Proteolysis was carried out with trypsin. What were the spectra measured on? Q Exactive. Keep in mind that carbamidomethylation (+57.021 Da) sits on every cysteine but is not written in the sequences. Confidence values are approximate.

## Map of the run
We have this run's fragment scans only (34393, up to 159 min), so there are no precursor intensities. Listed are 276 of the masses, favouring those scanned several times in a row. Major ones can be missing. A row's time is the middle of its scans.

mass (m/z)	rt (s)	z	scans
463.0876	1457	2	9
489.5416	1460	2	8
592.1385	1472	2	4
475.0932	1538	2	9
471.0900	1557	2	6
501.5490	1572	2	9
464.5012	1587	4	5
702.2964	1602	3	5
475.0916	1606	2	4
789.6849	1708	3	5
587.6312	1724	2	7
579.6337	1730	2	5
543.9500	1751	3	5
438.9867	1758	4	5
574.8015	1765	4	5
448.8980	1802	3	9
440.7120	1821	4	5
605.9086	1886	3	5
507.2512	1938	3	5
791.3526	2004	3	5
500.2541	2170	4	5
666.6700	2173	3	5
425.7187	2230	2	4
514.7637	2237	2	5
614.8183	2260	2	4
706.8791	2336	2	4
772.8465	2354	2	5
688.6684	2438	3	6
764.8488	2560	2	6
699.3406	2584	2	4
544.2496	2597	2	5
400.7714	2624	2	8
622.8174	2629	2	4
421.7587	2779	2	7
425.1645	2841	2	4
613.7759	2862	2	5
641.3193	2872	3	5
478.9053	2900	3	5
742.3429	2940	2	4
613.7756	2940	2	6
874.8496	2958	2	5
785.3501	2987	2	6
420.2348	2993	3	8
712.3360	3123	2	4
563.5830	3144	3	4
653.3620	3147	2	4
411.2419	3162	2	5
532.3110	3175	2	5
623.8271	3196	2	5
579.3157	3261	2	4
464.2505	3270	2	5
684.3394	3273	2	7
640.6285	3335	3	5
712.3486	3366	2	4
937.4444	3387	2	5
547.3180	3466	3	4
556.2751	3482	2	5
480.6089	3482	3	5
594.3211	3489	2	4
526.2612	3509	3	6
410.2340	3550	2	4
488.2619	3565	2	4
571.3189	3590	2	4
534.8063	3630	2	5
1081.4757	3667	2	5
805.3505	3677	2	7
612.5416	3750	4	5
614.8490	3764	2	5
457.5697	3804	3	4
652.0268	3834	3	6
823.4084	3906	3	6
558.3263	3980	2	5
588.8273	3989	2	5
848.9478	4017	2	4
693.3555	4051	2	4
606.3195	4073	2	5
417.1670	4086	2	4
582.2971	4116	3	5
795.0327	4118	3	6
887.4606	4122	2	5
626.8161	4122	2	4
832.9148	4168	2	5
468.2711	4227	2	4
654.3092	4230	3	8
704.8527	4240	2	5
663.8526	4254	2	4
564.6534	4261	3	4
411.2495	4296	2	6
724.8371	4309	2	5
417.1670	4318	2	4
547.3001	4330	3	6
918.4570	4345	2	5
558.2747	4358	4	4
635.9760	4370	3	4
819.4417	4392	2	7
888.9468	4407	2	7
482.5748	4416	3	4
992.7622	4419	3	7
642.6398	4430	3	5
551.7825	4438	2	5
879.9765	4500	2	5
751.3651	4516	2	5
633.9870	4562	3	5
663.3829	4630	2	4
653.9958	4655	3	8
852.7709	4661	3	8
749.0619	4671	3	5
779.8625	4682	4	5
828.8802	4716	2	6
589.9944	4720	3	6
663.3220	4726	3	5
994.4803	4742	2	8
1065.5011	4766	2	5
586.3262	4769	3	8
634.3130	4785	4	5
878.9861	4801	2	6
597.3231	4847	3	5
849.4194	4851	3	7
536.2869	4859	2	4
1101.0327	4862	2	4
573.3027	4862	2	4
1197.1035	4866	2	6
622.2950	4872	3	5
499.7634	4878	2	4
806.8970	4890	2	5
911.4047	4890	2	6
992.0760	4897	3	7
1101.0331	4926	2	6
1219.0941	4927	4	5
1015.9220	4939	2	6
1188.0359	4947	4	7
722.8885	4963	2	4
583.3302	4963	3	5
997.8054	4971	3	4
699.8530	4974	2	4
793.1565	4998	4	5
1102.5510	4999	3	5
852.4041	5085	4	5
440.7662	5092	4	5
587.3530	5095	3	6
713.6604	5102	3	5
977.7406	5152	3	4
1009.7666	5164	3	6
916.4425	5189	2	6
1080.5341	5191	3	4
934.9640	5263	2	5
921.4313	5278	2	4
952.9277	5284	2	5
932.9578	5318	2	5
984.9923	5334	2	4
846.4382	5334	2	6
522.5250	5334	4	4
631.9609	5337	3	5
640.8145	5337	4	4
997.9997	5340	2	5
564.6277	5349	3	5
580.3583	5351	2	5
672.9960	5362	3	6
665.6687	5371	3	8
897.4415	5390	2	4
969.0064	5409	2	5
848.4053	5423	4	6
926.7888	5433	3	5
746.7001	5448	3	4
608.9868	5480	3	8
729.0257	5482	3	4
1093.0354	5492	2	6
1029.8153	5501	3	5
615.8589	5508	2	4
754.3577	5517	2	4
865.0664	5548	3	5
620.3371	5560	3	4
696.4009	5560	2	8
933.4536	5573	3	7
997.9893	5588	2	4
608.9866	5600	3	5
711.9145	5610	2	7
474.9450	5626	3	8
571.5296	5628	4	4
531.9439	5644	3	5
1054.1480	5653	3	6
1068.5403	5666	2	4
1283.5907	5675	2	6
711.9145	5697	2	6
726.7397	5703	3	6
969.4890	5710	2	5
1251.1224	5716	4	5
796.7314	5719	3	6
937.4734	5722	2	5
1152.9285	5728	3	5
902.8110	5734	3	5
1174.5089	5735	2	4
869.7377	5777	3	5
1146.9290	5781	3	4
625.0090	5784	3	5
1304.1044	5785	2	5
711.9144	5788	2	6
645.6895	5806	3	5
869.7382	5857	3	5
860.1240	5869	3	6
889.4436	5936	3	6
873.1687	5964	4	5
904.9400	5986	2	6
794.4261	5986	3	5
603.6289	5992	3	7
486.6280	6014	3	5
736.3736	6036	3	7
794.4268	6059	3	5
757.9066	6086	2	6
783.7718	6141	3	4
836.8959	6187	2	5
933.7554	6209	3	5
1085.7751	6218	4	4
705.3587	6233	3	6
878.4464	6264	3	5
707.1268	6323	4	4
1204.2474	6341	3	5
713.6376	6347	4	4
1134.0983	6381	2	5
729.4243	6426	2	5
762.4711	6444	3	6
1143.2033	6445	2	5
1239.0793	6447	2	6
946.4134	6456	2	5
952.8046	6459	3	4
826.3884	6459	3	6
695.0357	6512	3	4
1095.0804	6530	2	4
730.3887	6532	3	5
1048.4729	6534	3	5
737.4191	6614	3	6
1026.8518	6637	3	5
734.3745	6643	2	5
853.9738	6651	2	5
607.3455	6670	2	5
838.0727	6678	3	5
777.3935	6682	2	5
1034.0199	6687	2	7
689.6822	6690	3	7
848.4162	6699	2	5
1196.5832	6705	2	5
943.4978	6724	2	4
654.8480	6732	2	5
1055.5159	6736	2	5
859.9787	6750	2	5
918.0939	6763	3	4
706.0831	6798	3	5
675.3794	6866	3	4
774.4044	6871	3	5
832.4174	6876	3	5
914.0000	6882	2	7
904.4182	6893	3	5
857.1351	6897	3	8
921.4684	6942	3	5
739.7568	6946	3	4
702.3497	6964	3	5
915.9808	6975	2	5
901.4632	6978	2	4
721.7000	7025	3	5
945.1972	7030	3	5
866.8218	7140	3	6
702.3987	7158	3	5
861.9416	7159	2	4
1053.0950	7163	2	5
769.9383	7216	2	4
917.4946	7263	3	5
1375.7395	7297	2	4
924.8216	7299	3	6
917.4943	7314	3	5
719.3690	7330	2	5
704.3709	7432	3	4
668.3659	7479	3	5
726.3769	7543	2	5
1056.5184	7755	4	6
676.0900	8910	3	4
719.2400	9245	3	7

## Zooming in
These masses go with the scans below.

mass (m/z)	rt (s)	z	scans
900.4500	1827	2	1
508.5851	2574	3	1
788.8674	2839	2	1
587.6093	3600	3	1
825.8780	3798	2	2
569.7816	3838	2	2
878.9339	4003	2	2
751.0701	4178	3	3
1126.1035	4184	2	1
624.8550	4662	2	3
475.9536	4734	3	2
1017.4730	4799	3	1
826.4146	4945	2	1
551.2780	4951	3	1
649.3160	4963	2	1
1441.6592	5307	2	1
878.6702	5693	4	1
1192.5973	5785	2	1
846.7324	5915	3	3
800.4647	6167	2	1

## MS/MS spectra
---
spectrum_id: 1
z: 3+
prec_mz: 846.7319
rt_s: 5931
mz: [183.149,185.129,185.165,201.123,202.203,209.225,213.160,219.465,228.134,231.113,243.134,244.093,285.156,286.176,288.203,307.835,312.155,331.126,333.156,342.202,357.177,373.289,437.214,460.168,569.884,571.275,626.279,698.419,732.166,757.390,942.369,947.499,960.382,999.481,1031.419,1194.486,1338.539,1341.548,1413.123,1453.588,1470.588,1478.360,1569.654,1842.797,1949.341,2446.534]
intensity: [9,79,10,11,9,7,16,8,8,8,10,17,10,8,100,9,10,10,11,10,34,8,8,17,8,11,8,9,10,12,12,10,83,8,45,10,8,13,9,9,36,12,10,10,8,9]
Interpreted peaks:
- y5++, 331.126
- y7, 960.382
- y8, 1031.419
- y9, 1194.486
- y10, 1341.548
- y11, 1470.588
- y12, 1569.654
- b2, 185.129
- b3, 286.176
- b6-H2O, 626.279
- internal LV-CO, 185.165
- internal LV, 213.160
- internal EL, 243.134
- internal NE, 244.093
- internal ELV, 342.202
- internal NEL, 357.177
- internal TDNE, 460.168
Top candidate: AITDNELVLVEFYAP[+15.9949]WCGHCK
Confidence: 15%
Other candidates: AITDNELVLVEFYAPW[+15.9949]CGHCK (10%); AITDNELVLVEFYAPWCGH[+15.9949]CK (10%); something else (65%)

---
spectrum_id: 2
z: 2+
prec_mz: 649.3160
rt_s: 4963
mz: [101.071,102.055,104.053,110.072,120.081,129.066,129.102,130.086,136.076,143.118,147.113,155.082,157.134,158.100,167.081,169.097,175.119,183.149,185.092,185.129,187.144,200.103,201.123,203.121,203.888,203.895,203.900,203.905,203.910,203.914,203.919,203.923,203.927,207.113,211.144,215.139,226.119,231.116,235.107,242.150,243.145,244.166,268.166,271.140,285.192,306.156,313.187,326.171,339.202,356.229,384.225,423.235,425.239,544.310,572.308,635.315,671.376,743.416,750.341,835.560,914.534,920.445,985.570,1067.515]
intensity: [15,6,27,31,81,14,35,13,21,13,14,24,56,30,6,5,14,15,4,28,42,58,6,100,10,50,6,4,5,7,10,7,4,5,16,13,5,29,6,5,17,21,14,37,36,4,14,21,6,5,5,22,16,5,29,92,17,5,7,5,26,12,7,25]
Interpreted peaks:
- y1, 175.119
- y3, 423.235
- y5, 635.315
- y6, 750.341
- y8, 920.445
- y9, 1067.515
- b2, 231.116
- a2, 203.121
- internal IDP, 326.171
- immonium M, 104.053
- immonium F, 120.081
Top candidate: MVFGIDPDFTR
Confidence: 99%
Probable co-eluting peptide: AGAIAPIDVFVPK/2 at m/z 649.38, with b2 129.066, y1 147.113, b3 200.103, y2 244.166, b4 313.187, b5 384.225, y8 914.534, y9 985.570

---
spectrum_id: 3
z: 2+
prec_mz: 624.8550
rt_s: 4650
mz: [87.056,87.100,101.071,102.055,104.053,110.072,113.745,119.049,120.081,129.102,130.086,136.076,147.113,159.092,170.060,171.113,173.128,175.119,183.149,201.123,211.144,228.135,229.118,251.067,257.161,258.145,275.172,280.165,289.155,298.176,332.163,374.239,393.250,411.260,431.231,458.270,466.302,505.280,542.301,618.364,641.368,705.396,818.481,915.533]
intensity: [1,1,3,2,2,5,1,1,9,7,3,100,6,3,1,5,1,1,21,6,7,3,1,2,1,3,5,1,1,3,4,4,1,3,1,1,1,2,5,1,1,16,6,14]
Interpreted peaks:
- y1, 147.113
- y2, 275.172
- y3, 374.239
- y4, 505.280
- y5, 618.364
- y6, 705.396
- y7, 818.481
- y8, 915.533
- y8++, 458.270
- b2, 171.113
- b4, 431.231
- y1-H2O, 129.102
- y1-NH3, 130.086
- y2-H2O, 257.161
- y2-NH3, 258.145
- internal IS-CO, 173.128
- internal PI-CO, 183.149
- internal IS, 201.123
- internal PI, 211.144
- internal VQ, 228.135
- internal PIS-H2O, 280.165
- internal PIS, 298.176
- internal SLM, 332.163
- internal PISL, 411.260
- internal PISLM, 542.301
- internal PISLMV, 641.368
- immonium Q, 101.071
- immonium M, 104.053
- immonium Y, 136.076
Top candidate: IGYPISLMVQK
Confidence: 99%

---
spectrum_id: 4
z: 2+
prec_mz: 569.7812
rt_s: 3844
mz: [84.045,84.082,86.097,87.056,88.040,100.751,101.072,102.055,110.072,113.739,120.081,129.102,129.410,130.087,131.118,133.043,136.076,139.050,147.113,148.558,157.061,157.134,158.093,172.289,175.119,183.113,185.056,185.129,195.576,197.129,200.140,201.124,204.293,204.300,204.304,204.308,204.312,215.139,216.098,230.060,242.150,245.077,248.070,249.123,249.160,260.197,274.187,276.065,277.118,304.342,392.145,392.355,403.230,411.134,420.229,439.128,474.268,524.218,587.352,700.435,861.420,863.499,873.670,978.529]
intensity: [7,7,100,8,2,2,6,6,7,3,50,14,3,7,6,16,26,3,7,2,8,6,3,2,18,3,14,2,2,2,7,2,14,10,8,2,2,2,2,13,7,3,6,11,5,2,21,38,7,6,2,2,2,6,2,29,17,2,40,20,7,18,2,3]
Interpreted peaks:
- y1, 175.119
- y2, 274.187
- y3, 403.230
- y4, 474.268
- y5, 587.352
- y6, 700.435
- y7, 863.499
- y8, 978.529
- b2, 276.065
- b3, 439.128
- y1-NH3, 158.093
- a1, 133.043
- a2, 248.070
- a3, 411.134
- internal LA-CO, 157.134
- internal LA, 185.129
- immonium E-H2O, 84.045
- immonium L/I, 86.097
- immonium D, 88.040
- immonium E, 102.055
- immonium Y, 136.076
Top candidate: CDYILAEVR
Confidence: 99%

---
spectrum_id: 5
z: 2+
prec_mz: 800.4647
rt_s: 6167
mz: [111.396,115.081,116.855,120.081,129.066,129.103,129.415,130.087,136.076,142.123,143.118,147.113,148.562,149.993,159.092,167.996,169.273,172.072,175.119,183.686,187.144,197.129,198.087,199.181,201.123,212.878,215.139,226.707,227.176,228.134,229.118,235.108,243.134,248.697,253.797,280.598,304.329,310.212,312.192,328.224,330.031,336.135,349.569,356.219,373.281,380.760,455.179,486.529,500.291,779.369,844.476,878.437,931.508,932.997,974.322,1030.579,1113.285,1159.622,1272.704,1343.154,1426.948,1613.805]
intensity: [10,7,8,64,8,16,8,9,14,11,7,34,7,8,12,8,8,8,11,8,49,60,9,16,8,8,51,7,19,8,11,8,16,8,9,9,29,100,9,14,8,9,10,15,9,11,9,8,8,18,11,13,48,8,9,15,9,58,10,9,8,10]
Interpreted peaks:
- y1, 147.113
- y3, 373.281
- y7, 844.476
- y8, 931.508
- y9, 1030.579
- y10, 1159.622
- y11, 1272.704
- b2, 215.139
- b3, 328.224
- y1-H2O, 129.103
- y1-NH3, 130.087
- b2-H2O, 197.129
- b3-H2O, 310.212
- a2, 187.144
- internal LL-CO, 199.181
- internal EV-CO, 201.123
- internal LL, 227.176
- internal LN, 228.134
- internal EV, 229.118
- internal LE, 243.134
- internal LLE, 356.219
Top candidate: LTLLEVSDLNELLK
Confidence: 99%

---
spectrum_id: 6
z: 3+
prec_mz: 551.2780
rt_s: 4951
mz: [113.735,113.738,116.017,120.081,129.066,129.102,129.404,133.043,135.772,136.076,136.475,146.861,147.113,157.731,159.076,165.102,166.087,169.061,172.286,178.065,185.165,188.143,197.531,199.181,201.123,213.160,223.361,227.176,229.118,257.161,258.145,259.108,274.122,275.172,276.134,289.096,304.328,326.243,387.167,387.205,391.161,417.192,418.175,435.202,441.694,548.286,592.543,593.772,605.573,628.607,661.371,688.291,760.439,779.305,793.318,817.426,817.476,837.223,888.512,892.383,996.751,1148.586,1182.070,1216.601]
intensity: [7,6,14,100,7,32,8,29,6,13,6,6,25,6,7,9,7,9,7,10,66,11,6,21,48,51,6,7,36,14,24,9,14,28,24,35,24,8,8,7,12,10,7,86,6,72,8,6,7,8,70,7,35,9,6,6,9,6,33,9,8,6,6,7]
Interpreted peaks:
- y1, 147.113
- y2, 275.172
- y3, 435.202
- y4, 548.286
- y5, 661.371
- y6, 760.439
- y9, 1148.586
- b2, 229.118
- b6, 779.305
- b7, 892.383
- y1-H2O, 129.102
- y2-H2O, 257.161
- y2-NH3, 258.145
- y3-H2O, 417.192
- y3-NH3, 418.175
- a2, 201.123
- internal LV-CO, 185.165
- internal LL-CO, 199.181
- internal LV, 213.160
- internal LL, 227.176
- internal CL, 274.122
- internal FQ, 276.134
- internal CQ, 289.096
- internal LVL, 326.243
- internal LLC, 387.205
- internal FQD, 391.161
- immonium F, 120.081
- immonium C(cam), 133.043
Top candidate: VEFQDCLVLLCQK
Confidence: 99%

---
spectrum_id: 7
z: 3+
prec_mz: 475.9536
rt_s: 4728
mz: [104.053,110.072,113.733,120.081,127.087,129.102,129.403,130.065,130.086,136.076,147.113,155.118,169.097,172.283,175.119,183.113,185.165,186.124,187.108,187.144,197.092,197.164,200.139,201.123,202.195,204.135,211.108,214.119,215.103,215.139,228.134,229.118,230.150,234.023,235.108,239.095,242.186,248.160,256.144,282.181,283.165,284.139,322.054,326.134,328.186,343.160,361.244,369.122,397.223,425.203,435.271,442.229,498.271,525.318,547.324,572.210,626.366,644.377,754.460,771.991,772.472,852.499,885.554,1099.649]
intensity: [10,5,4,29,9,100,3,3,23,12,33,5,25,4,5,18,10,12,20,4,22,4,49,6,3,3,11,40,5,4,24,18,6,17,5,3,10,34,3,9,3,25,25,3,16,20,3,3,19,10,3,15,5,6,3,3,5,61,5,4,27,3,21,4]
Interpreted peaks:
- y1, 147.113
- y2, 248.160
- y3, 361.244
- y4, 547.324
- y5, 644.377
- y6, 772.472
- y7, 885.554
- y9, 1099.649
- b2, 214.119
- b4, 442.229
- y1-H2O, 129.102
- y1-NH3, 130.086
- y2-H2O, 230.150
- y5-H2O, 626.366
- y6-H2O, 754.460
- b2-NH3, 197.092
- b4-NH3, 425.203
- a2, 186.124
- internal LDV, 328.186
- internal NLD, 343.160
- internal PWI, 397.223
- internal PWIT, 498.271
- internal IKPW, 525.318
Top candidate: VNLDVIKPWITK
Confidence: 99%

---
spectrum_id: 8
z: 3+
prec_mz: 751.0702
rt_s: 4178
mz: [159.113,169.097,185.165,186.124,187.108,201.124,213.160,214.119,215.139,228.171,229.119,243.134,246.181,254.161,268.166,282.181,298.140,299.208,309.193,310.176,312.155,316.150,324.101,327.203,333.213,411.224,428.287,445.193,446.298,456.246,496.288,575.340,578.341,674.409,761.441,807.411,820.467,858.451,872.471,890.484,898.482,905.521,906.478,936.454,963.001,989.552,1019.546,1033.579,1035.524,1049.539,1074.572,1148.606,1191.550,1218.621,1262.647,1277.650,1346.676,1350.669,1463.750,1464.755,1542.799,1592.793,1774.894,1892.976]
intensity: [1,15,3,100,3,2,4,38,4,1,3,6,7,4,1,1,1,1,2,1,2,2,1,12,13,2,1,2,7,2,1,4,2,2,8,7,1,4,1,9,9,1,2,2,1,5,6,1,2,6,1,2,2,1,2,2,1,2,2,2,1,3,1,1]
Interpreted peaks:
- y2, 246.181
- y3, 333.213
- y4, 446.298
- y5, 575.340
- y6, 674.409
- y7, 761.441
- y8, 890.484
- y9, 989.552
- y11, 1218.621
- y12, 1346.676
- y14, 1542.799
- y16++, 898.482
- y17++, 963.001
- y18++, 1019.546
- b2, 214.119
- b3, 327.203
- b4, 456.246
- b8, 905.521
- b9, 1033.579
- b11, 1262.647
- y2-H2O, 228.171
- y4-H2O, 428.287
- y4-NH3++, 215.139
- y8-H2O, 872.471
- b3-H2O, 309.193
- b3-NH3, 310.176
- a2, 186.124
- a3, 299.208
- internal SV-CO, 159.113
- internal SV-H2O, 169.097
- internal VL-CO, 185.165
- internal SV, 187.108
- internal LS, 201.124
- internal VL, 213.160
- internal VE, 229.119
- internal LE, 243.134
- internal PR, 254.161
- internal VES-H2O, 298.140
- internal VES, 316.150
- internal ESVE, 445.193
- internal LEPR, 496.288
- internal PRPVQ, 578.341
Top candidate: NVLEPRPVQNDVESVELSVK
Confidence: 99%

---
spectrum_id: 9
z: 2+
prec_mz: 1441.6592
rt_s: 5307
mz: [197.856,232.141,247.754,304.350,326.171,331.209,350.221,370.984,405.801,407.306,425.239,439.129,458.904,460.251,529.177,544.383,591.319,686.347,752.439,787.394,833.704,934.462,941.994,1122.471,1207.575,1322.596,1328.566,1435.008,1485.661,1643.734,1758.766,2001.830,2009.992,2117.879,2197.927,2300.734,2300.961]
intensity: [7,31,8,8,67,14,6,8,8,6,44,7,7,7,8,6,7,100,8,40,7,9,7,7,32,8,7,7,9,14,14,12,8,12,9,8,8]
Interpreted peaks:
- y2, 232.141
- y3, 331.209
- y4, 460.251
- y6, 686.347
- y7, 787.394
- y8, 934.462
- y10, 1207.575
- y11, 1322.596
- y12, 1485.661
- y14, 1643.734
- y15, 1758.766
- y19-H2O, 2197.927
- internal PVE, 326.171
- internal PVEV, 425.239
- internal YDC, 439.129
Top candidate: EIPVEVVDNEDGTYDCLFTPEEVGR
Confidence: 99%

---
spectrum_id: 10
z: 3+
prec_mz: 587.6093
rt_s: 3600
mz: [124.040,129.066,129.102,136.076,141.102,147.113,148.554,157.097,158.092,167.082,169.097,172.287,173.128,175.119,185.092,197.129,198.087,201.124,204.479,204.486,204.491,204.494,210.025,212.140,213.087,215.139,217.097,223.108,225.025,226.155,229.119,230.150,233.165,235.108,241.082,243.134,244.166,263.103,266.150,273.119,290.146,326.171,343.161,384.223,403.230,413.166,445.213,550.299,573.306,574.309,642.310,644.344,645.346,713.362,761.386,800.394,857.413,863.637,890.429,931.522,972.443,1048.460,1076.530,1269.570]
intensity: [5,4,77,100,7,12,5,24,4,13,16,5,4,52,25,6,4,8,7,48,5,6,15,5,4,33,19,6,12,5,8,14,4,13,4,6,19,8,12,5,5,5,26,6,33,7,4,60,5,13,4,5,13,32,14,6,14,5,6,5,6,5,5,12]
Interpreted peaks:
- y1, 175.119
- y2, 290.146
- y3, 403.230
- y4, 550.299
- y5, 713.362
- y6, 800.394
- y7, 857.413
- y8, 972.443
- y11, 1269.570
- b2, 263.103
- b10, 1048.460
- y1-NH3, 158.092
- y2-NH3, 273.119
- a2, 235.108
- internal PAED, 413.166
- immonium Y, 136.076
Top candidate: FDTKPAEDGSYFIDR
Confidence: 99%

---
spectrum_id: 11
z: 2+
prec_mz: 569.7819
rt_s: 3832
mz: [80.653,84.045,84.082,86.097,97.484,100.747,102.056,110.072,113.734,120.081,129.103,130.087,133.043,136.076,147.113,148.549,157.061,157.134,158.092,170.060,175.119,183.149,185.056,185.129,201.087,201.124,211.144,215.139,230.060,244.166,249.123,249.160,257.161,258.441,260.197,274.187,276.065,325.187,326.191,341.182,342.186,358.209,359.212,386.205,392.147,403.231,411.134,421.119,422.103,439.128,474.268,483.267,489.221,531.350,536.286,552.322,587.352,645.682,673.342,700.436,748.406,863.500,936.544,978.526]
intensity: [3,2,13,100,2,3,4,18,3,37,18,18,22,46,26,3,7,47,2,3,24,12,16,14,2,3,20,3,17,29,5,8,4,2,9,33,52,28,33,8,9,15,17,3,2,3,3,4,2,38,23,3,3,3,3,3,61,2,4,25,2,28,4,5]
The same precursor as scan 4 and at about the same time. Shared peaks include scan 4's y1, y2, y3, y4, y5, y6, y7 and y8.
Interpreted peaks:
- y1, 175.119
- y2, 274.187
- y3, 403.231
- y4, 474.268
- y5, 587.352
- y6, 700.436
- y7, 863.500
- y8, 978.526
- b2, 276.065
- b3, 439.128
- y1-NH3, 158.092
- y2-NH3, 257.161
- y3-NH3, 386.205
- b3-H2O, 421.119
- a1, 133.043
- a3, 411.134
- internal LA-CO, 157.134
- internal LA, 185.129
- internal AE, 201.087
- immonium E-H2O, 84.045
- immonium L/I, 86.097
- immonium E, 102.056
- immonium Y, 136.076
Top candidate: CDYILAEVR
Confidence: 99%

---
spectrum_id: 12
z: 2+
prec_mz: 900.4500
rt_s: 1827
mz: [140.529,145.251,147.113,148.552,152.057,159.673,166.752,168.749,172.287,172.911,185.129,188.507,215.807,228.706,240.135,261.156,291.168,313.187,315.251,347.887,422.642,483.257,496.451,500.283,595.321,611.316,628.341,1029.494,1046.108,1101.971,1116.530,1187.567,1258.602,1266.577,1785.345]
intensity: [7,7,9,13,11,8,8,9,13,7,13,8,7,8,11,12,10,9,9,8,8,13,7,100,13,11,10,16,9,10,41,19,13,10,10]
Interpreted peaks:
- y1, 147.113
- y2, 261.156
- y5, 500.283
- y6, 628.341
- y10, 1029.494
- y11, 1116.530
- y12, 1187.567
- y13, 1258.602
- b2, 185.129
- b4, 313.187
- y5-NH3, 483.257
- y6-NH3, 611.316
- b8-H2O, 595.321
- internal PAA, 240.135
Top candidate: LAAGTGAAASSNAEQPAANK
Confidence: 99%

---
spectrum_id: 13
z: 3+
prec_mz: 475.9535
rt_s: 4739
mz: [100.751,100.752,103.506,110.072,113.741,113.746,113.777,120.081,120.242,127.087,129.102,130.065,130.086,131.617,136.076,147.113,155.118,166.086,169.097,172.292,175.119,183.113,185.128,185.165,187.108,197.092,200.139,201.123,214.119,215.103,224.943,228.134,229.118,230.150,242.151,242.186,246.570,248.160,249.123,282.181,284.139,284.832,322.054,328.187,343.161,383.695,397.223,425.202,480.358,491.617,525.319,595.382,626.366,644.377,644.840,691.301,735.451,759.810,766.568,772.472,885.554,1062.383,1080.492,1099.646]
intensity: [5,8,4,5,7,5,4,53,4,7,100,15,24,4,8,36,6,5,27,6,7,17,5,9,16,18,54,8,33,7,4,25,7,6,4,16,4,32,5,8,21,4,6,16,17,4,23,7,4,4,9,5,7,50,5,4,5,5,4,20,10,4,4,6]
The same precursor as scan 7 and at about the same time. Recurring here: that scan's b2, y1, y2, y5, y6, y7 and y9.
Interpreted peaks:
- y1, 147.113
- y2, 248.160
- y5, 644.377
- y6, 772.472
- y7, 885.554
- y9, 1099.646
- b2, 214.119
- y1-H2O, 129.102
- y1-NH3, 130.086
- y2-H2O, 230.150
- y5-H2O, 626.366
- b2-NH3, 197.092
- b4-NH3, 425.202
- internal LDV, 328.187
- internal NLD, 343.161
- internal PWI, 397.223
- internal IKPW, 525.319
Top candidate: VNLDVIKPWITK
Confidence: 99%

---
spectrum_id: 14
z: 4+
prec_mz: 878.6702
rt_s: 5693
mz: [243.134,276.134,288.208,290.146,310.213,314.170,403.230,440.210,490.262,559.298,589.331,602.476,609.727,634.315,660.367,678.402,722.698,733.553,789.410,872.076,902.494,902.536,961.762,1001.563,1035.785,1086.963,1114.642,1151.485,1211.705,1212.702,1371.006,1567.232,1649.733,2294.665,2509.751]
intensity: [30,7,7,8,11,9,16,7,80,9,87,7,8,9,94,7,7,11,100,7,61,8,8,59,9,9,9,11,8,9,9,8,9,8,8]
Interpreted peaks:
- y2, 290.146
- y3, 403.230
- y4, 490.262
- y5, 589.331
- y6, 660.367
- y7, 789.410
- y8, 902.494
- y9, 1001.563
- y10, 1114.642
- y11, 1211.705
- b5, 559.298
- internal EI, 243.134
- internal PIV, 310.213
- internal IEA, 314.170
- y11 M+1, 1212.702
Top candidate: RPGTFYGQCSEICGANHSFMPIVIEAVSLDR
Confidence: 90%

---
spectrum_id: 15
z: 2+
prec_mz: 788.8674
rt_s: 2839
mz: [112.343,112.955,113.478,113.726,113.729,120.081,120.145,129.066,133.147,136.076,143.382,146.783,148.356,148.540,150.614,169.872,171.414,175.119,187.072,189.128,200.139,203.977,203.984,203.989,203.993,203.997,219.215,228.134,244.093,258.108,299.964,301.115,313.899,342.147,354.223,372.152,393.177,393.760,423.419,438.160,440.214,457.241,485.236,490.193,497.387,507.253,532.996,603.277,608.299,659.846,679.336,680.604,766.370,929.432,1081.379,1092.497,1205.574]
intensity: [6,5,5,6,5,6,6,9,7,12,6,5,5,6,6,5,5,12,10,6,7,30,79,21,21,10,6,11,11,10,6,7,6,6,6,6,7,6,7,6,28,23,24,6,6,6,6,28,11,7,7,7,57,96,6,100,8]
Interpreted peaks:
- y1, 175.119
- y5, 507.253
- y6, 608.299
- y7, 679.336
- y8, 766.370
- y9, 929.432
- y10, 1092.497
- y11, 1205.574
- b2, 129.066
- b3, 258.108
- b4, 372.152
- b5, 485.236
- a5, 457.241
- internal GE, 187.072
- internal NL-CO, 200.139
- internal NL, 228.134
- internal EN, 244.093
- internal GEN, 301.115
- immonium Y, 136.076
Top candidate: AGENLYYSATTSGSR
Confidence: 99%

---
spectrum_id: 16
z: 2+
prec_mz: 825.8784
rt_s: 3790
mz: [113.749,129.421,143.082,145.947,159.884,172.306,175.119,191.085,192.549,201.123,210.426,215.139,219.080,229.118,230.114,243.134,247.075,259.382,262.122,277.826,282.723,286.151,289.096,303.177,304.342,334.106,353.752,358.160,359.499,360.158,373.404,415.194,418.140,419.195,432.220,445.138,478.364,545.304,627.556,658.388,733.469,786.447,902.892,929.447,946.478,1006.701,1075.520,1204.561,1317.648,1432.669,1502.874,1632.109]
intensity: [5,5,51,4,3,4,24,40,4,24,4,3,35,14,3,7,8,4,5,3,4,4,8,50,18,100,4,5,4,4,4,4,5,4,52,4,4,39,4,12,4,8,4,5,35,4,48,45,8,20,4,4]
Interpreted peaks:
- y1, 175.119
- y2, 303.177
- y3, 432.220
- y4, 545.304
- y5, 658.388
- y6, 786.447
- y7, 946.478
- y8, 1075.520
- y9, 1204.561
- y10, 1317.648
- y11, 1432.669
- b2, 219.080
- b3, 334.106
- y2-NH3, 286.151
- y3-NH3, 415.194
- y7-NH3, 929.447
- a2, 191.085
- internal DL-CO, 201.123
- internal LE-CO, 215.139
- internal DL, 229.118
- internal LE, 243.134
- internal MD, 247.075
- internal CQ, 289.096
- internal DLE, 358.160
- internal MDL, 360.158
- internal ECQ, 418.140
Top candidate: SMDLEECQIIEQR
Confidence: 99%

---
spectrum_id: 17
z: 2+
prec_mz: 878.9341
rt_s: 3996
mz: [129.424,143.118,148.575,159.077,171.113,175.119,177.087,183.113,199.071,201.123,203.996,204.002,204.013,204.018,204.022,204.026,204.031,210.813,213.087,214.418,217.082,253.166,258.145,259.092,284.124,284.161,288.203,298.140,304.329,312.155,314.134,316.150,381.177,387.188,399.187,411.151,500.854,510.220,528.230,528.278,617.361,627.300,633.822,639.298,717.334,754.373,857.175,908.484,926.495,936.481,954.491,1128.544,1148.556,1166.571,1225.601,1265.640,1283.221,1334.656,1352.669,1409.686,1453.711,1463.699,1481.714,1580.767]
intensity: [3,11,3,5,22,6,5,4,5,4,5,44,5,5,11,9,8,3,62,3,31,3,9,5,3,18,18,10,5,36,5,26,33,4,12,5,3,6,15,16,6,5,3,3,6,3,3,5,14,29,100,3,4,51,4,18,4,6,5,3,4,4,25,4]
Interpreted peaks:
- y2, 177.087
- b2, 259.092
- b4, 528.278
- b6, 754.373
- b8, 954.491
- b10, 1166.571
- b11, 1265.640
- b12, 1352.669
- b13, 1481.714
- y2-H2O, 159.077
- y3-H2O, 258.145
- y4-H2O, 387.188
- b8-H2O, 936.481
- b10-H2O, 1148.556
- b12-H2O, 1334.656
- b13-H2O, 1463.699
- a8, 926.495
- a13, 1453.711
- internal VSE-H2O, 298.140
- internal PDV, 312.155
- internal PES, 314.134
- internal VSE, 316.150
- internal PDVS, 399.187
- internal PDVSE, 528.230
- internal PDVSEV, 627.300
- internal PESLPD, 639.298
Top candidate: EELRPESLPDVSEVAS
Confidence: 99%

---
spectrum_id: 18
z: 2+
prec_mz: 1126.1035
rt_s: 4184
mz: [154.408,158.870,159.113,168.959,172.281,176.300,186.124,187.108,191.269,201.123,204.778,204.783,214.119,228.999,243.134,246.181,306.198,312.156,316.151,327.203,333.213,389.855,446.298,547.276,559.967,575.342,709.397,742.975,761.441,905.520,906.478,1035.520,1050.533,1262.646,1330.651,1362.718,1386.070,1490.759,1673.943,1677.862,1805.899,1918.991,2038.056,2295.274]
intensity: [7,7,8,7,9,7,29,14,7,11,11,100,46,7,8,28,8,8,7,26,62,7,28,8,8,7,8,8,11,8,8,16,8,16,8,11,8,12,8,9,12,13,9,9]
Same neutral mass as scan 8, in a different charge state and at about the same time. Shared peaks include scan 8's b3, b8, b11, y2, y3, y4, y5 and y7.
Interpreted peaks:
- y2, 246.181
- y3, 333.213
- y4, 446.298
- y5, 575.342
- y7, 761.441
- b2, 214.119
- b3, 327.203
- b6, 709.397
- b8, 905.520
- b11, 1262.646
- b13, 1490.759
- b16, 1805.899
- b17, 1918.991
- a2, 186.124
- internal SV-CO, 159.113
- internal SV, 187.108
- internal LS, 201.123
- internal LE, 243.134
- internal VES, 316.151
Top candidate: NVLEPRPVQNDVESVELSVK
Confidence: 99%

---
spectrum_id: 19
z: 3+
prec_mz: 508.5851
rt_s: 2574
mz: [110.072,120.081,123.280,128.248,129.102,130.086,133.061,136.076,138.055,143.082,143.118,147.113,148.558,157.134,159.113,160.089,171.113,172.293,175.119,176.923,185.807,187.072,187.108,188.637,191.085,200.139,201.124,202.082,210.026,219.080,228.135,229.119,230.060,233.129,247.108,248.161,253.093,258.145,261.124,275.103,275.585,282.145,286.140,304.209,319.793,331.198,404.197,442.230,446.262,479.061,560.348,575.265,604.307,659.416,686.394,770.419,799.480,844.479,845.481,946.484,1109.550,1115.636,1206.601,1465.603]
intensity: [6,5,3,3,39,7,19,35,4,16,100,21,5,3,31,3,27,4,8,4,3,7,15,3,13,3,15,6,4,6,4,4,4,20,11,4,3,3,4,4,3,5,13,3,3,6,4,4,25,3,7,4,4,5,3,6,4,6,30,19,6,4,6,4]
Interpreted peaks:
- y1, 147.113
- y3, 331.198
- y5, 575.265
- y9, 946.484
- y10, 1109.550
- y11, 1206.601
- b2, 187.108
- y1-H2O, 129.102
- y1-NH3, 130.086
- y4-H2O, 442.230
- a2, 159.113
- immonium Y, 136.076
Top candidate: VSMPYGSVKDEPSK
Confidence: 95%

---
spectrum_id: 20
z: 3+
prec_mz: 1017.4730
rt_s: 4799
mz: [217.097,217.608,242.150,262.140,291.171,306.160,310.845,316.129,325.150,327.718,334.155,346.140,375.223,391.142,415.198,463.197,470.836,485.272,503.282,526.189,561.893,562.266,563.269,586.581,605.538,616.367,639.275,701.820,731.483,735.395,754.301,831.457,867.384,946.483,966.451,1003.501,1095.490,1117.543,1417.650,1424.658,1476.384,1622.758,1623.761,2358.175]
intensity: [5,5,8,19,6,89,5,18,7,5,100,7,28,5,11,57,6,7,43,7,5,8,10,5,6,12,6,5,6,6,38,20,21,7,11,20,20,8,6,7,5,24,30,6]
Interpreted peaks:
- y2, 262.140
- y3, 375.223
- y4, 503.282
- y5, 616.367
- y7, 831.457
- y8, 946.483
- y9, 1003.501
- y10, 1117.543
- y13, 1424.658
- y15, 1622.758
- b2, 334.155
- b3, 463.197
- b4, 562.266
- y4-H2O, 485.272
- a2, 306.160
- internal QI, 242.150
- internal WE, 316.129
- internal WEV, 415.198
- y15 M+1, 1623.761
Top candidate: FWEVISDEHGIDPTGSYNGDSQIQLDK
Confidence: 99%

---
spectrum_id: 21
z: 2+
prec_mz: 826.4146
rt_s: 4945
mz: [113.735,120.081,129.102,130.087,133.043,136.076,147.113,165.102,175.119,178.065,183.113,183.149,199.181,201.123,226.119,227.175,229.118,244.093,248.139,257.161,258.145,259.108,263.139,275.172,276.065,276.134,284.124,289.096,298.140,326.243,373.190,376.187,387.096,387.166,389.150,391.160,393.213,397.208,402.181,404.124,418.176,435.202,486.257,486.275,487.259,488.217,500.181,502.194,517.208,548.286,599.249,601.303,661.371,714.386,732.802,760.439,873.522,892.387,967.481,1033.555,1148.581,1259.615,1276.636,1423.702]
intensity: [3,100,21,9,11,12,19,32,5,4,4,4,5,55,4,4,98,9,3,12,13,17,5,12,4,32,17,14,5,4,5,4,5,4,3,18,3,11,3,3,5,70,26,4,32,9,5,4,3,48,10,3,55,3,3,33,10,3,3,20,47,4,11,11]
Same neutral mass as scan 6, at another charge and at about the same time. The peaks in common include that scan's b7, y1, y2, y3, y4, y5, y6 and y9.
Interpreted peaks:
- y1, 147.113
- y2, 275.172
- y3, 435.202
- y4, 548.286
- y5, 661.371
- y6, 760.439
- y7, 873.522
- y8, 1033.555
- y9, 1148.581
- y10, 1276.636
- y11, 1423.702
- b2, 229.118
- b3, 376.187
- b7, 892.387
- y1-H2O, 129.102
- y1-NH3, 130.087
- y2-H2O, 257.161
- y2-NH3, 258.145
- y3-NH3, 418.176
- y10-NH3, 1259.615
- a2, 201.123
- internal LL-CO, 199.181
- internal LL, 227.175
- internal QD, 244.093
- internal FQ-CO, 248.139
- internal DC, 276.065
- internal FQ, 276.134
- internal CQ, 289.096
- internal LVL, 326.243
- internal CLV, 373.190
- internal DCL, 389.150
- internal FQD, 391.160
- internal LCQ, 402.181
- internal QDC, 404.124
- internal CLVL, 486.275
- internal DCLV, 488.217
- internal QDCL, 517.208
- immonium F, 120.081
- immonium C(cam), 133.043
Top candidate: VEFQDCLVLLCQK
Confidence: 99%

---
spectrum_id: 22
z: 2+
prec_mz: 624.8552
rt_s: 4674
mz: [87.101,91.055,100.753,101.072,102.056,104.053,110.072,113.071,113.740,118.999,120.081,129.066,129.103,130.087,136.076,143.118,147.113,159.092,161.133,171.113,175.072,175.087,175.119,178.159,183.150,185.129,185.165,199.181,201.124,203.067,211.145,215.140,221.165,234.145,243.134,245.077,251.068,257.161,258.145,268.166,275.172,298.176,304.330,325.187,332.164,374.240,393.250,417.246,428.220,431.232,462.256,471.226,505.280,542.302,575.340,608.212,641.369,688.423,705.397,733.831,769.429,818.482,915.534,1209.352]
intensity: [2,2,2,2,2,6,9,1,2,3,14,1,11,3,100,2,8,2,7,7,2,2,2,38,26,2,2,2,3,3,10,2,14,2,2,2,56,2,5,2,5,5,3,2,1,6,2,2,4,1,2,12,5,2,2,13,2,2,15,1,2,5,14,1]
The same precursor as scan 3 and at about the same time. Shared peaks include scan 3's b4, y1, y2, y3, y4, y6, y7 and y8.
Interpreted peaks:
- y1, 147.113
- y2, 275.172
- y3, 374.240
- y4, 505.280
- y6, 705.397
- y7, 818.482
- y8, 915.534
- b2, 171.113
- b4, 431.232
- y1-H2O, 129.103
- y1-NH3, 130.087
- y2-H2O, 257.161
- y2-NH3, 258.145
- a2, 143.118
- internal PIS, 298.176
- internal SLM, 332.164
- internal PISLM, 542.302
- internal PISLMV, 641.369
- immonium Q, 101.072
- immonium M, 104.053
- immonium Y, 136.076
Top candidate: IGYPISLMVQK
Confidence: 99%

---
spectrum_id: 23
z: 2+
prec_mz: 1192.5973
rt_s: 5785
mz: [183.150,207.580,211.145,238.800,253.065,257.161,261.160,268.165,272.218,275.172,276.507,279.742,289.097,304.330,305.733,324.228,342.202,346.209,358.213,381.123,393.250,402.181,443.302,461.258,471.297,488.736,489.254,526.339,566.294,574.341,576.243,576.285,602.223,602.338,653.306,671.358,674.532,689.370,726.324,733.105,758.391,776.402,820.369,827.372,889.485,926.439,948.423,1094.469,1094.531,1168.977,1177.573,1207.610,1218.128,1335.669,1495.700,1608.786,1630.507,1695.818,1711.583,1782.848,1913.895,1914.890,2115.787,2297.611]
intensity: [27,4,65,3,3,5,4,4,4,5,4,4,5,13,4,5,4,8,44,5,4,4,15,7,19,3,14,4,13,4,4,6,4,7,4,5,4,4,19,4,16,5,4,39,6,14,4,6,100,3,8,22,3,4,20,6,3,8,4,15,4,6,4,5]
Interpreted peaks: none
Top candidate: unassigned

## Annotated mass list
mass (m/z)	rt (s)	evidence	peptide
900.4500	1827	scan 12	LAAGTGAAASSNAEQPAANK
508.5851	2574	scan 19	VSMPYGSVKDEPSK
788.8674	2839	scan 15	AGENLYYSATTSGSR
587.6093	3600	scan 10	FDTKPAEDGSYFIDR
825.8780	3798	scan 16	SMDLEECQIIEQR
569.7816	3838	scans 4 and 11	CDYILAEVR
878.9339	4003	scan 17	EELRPESLPDVSEVAS
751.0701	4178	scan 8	NVLEPRPVQNDVESVELSVK
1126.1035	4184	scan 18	NVLEPRPVQNDVESVELSVK
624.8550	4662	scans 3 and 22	IGYPISLMVQK
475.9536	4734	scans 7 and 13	VNLDVIKPWITK
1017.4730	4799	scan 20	FWEVISDEHGIDPTGSYNGDSQIQLDK
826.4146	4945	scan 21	VEFQDCLVLLCQK
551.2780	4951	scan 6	VEFQDCLVLLCQK
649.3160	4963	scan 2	MVFGIDPDFTR
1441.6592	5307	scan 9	EIPVEVVDNEDGTYDCLFTPEEVGR
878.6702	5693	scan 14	RPGTFYGQCSEICGANHSFMPIVIEAVSLDR
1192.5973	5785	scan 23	unknown
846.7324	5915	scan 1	AITDNELVLVEFYAP[+15.9949]WCGHCK (only a guess)
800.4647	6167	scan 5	LTLLEVSDLNELLK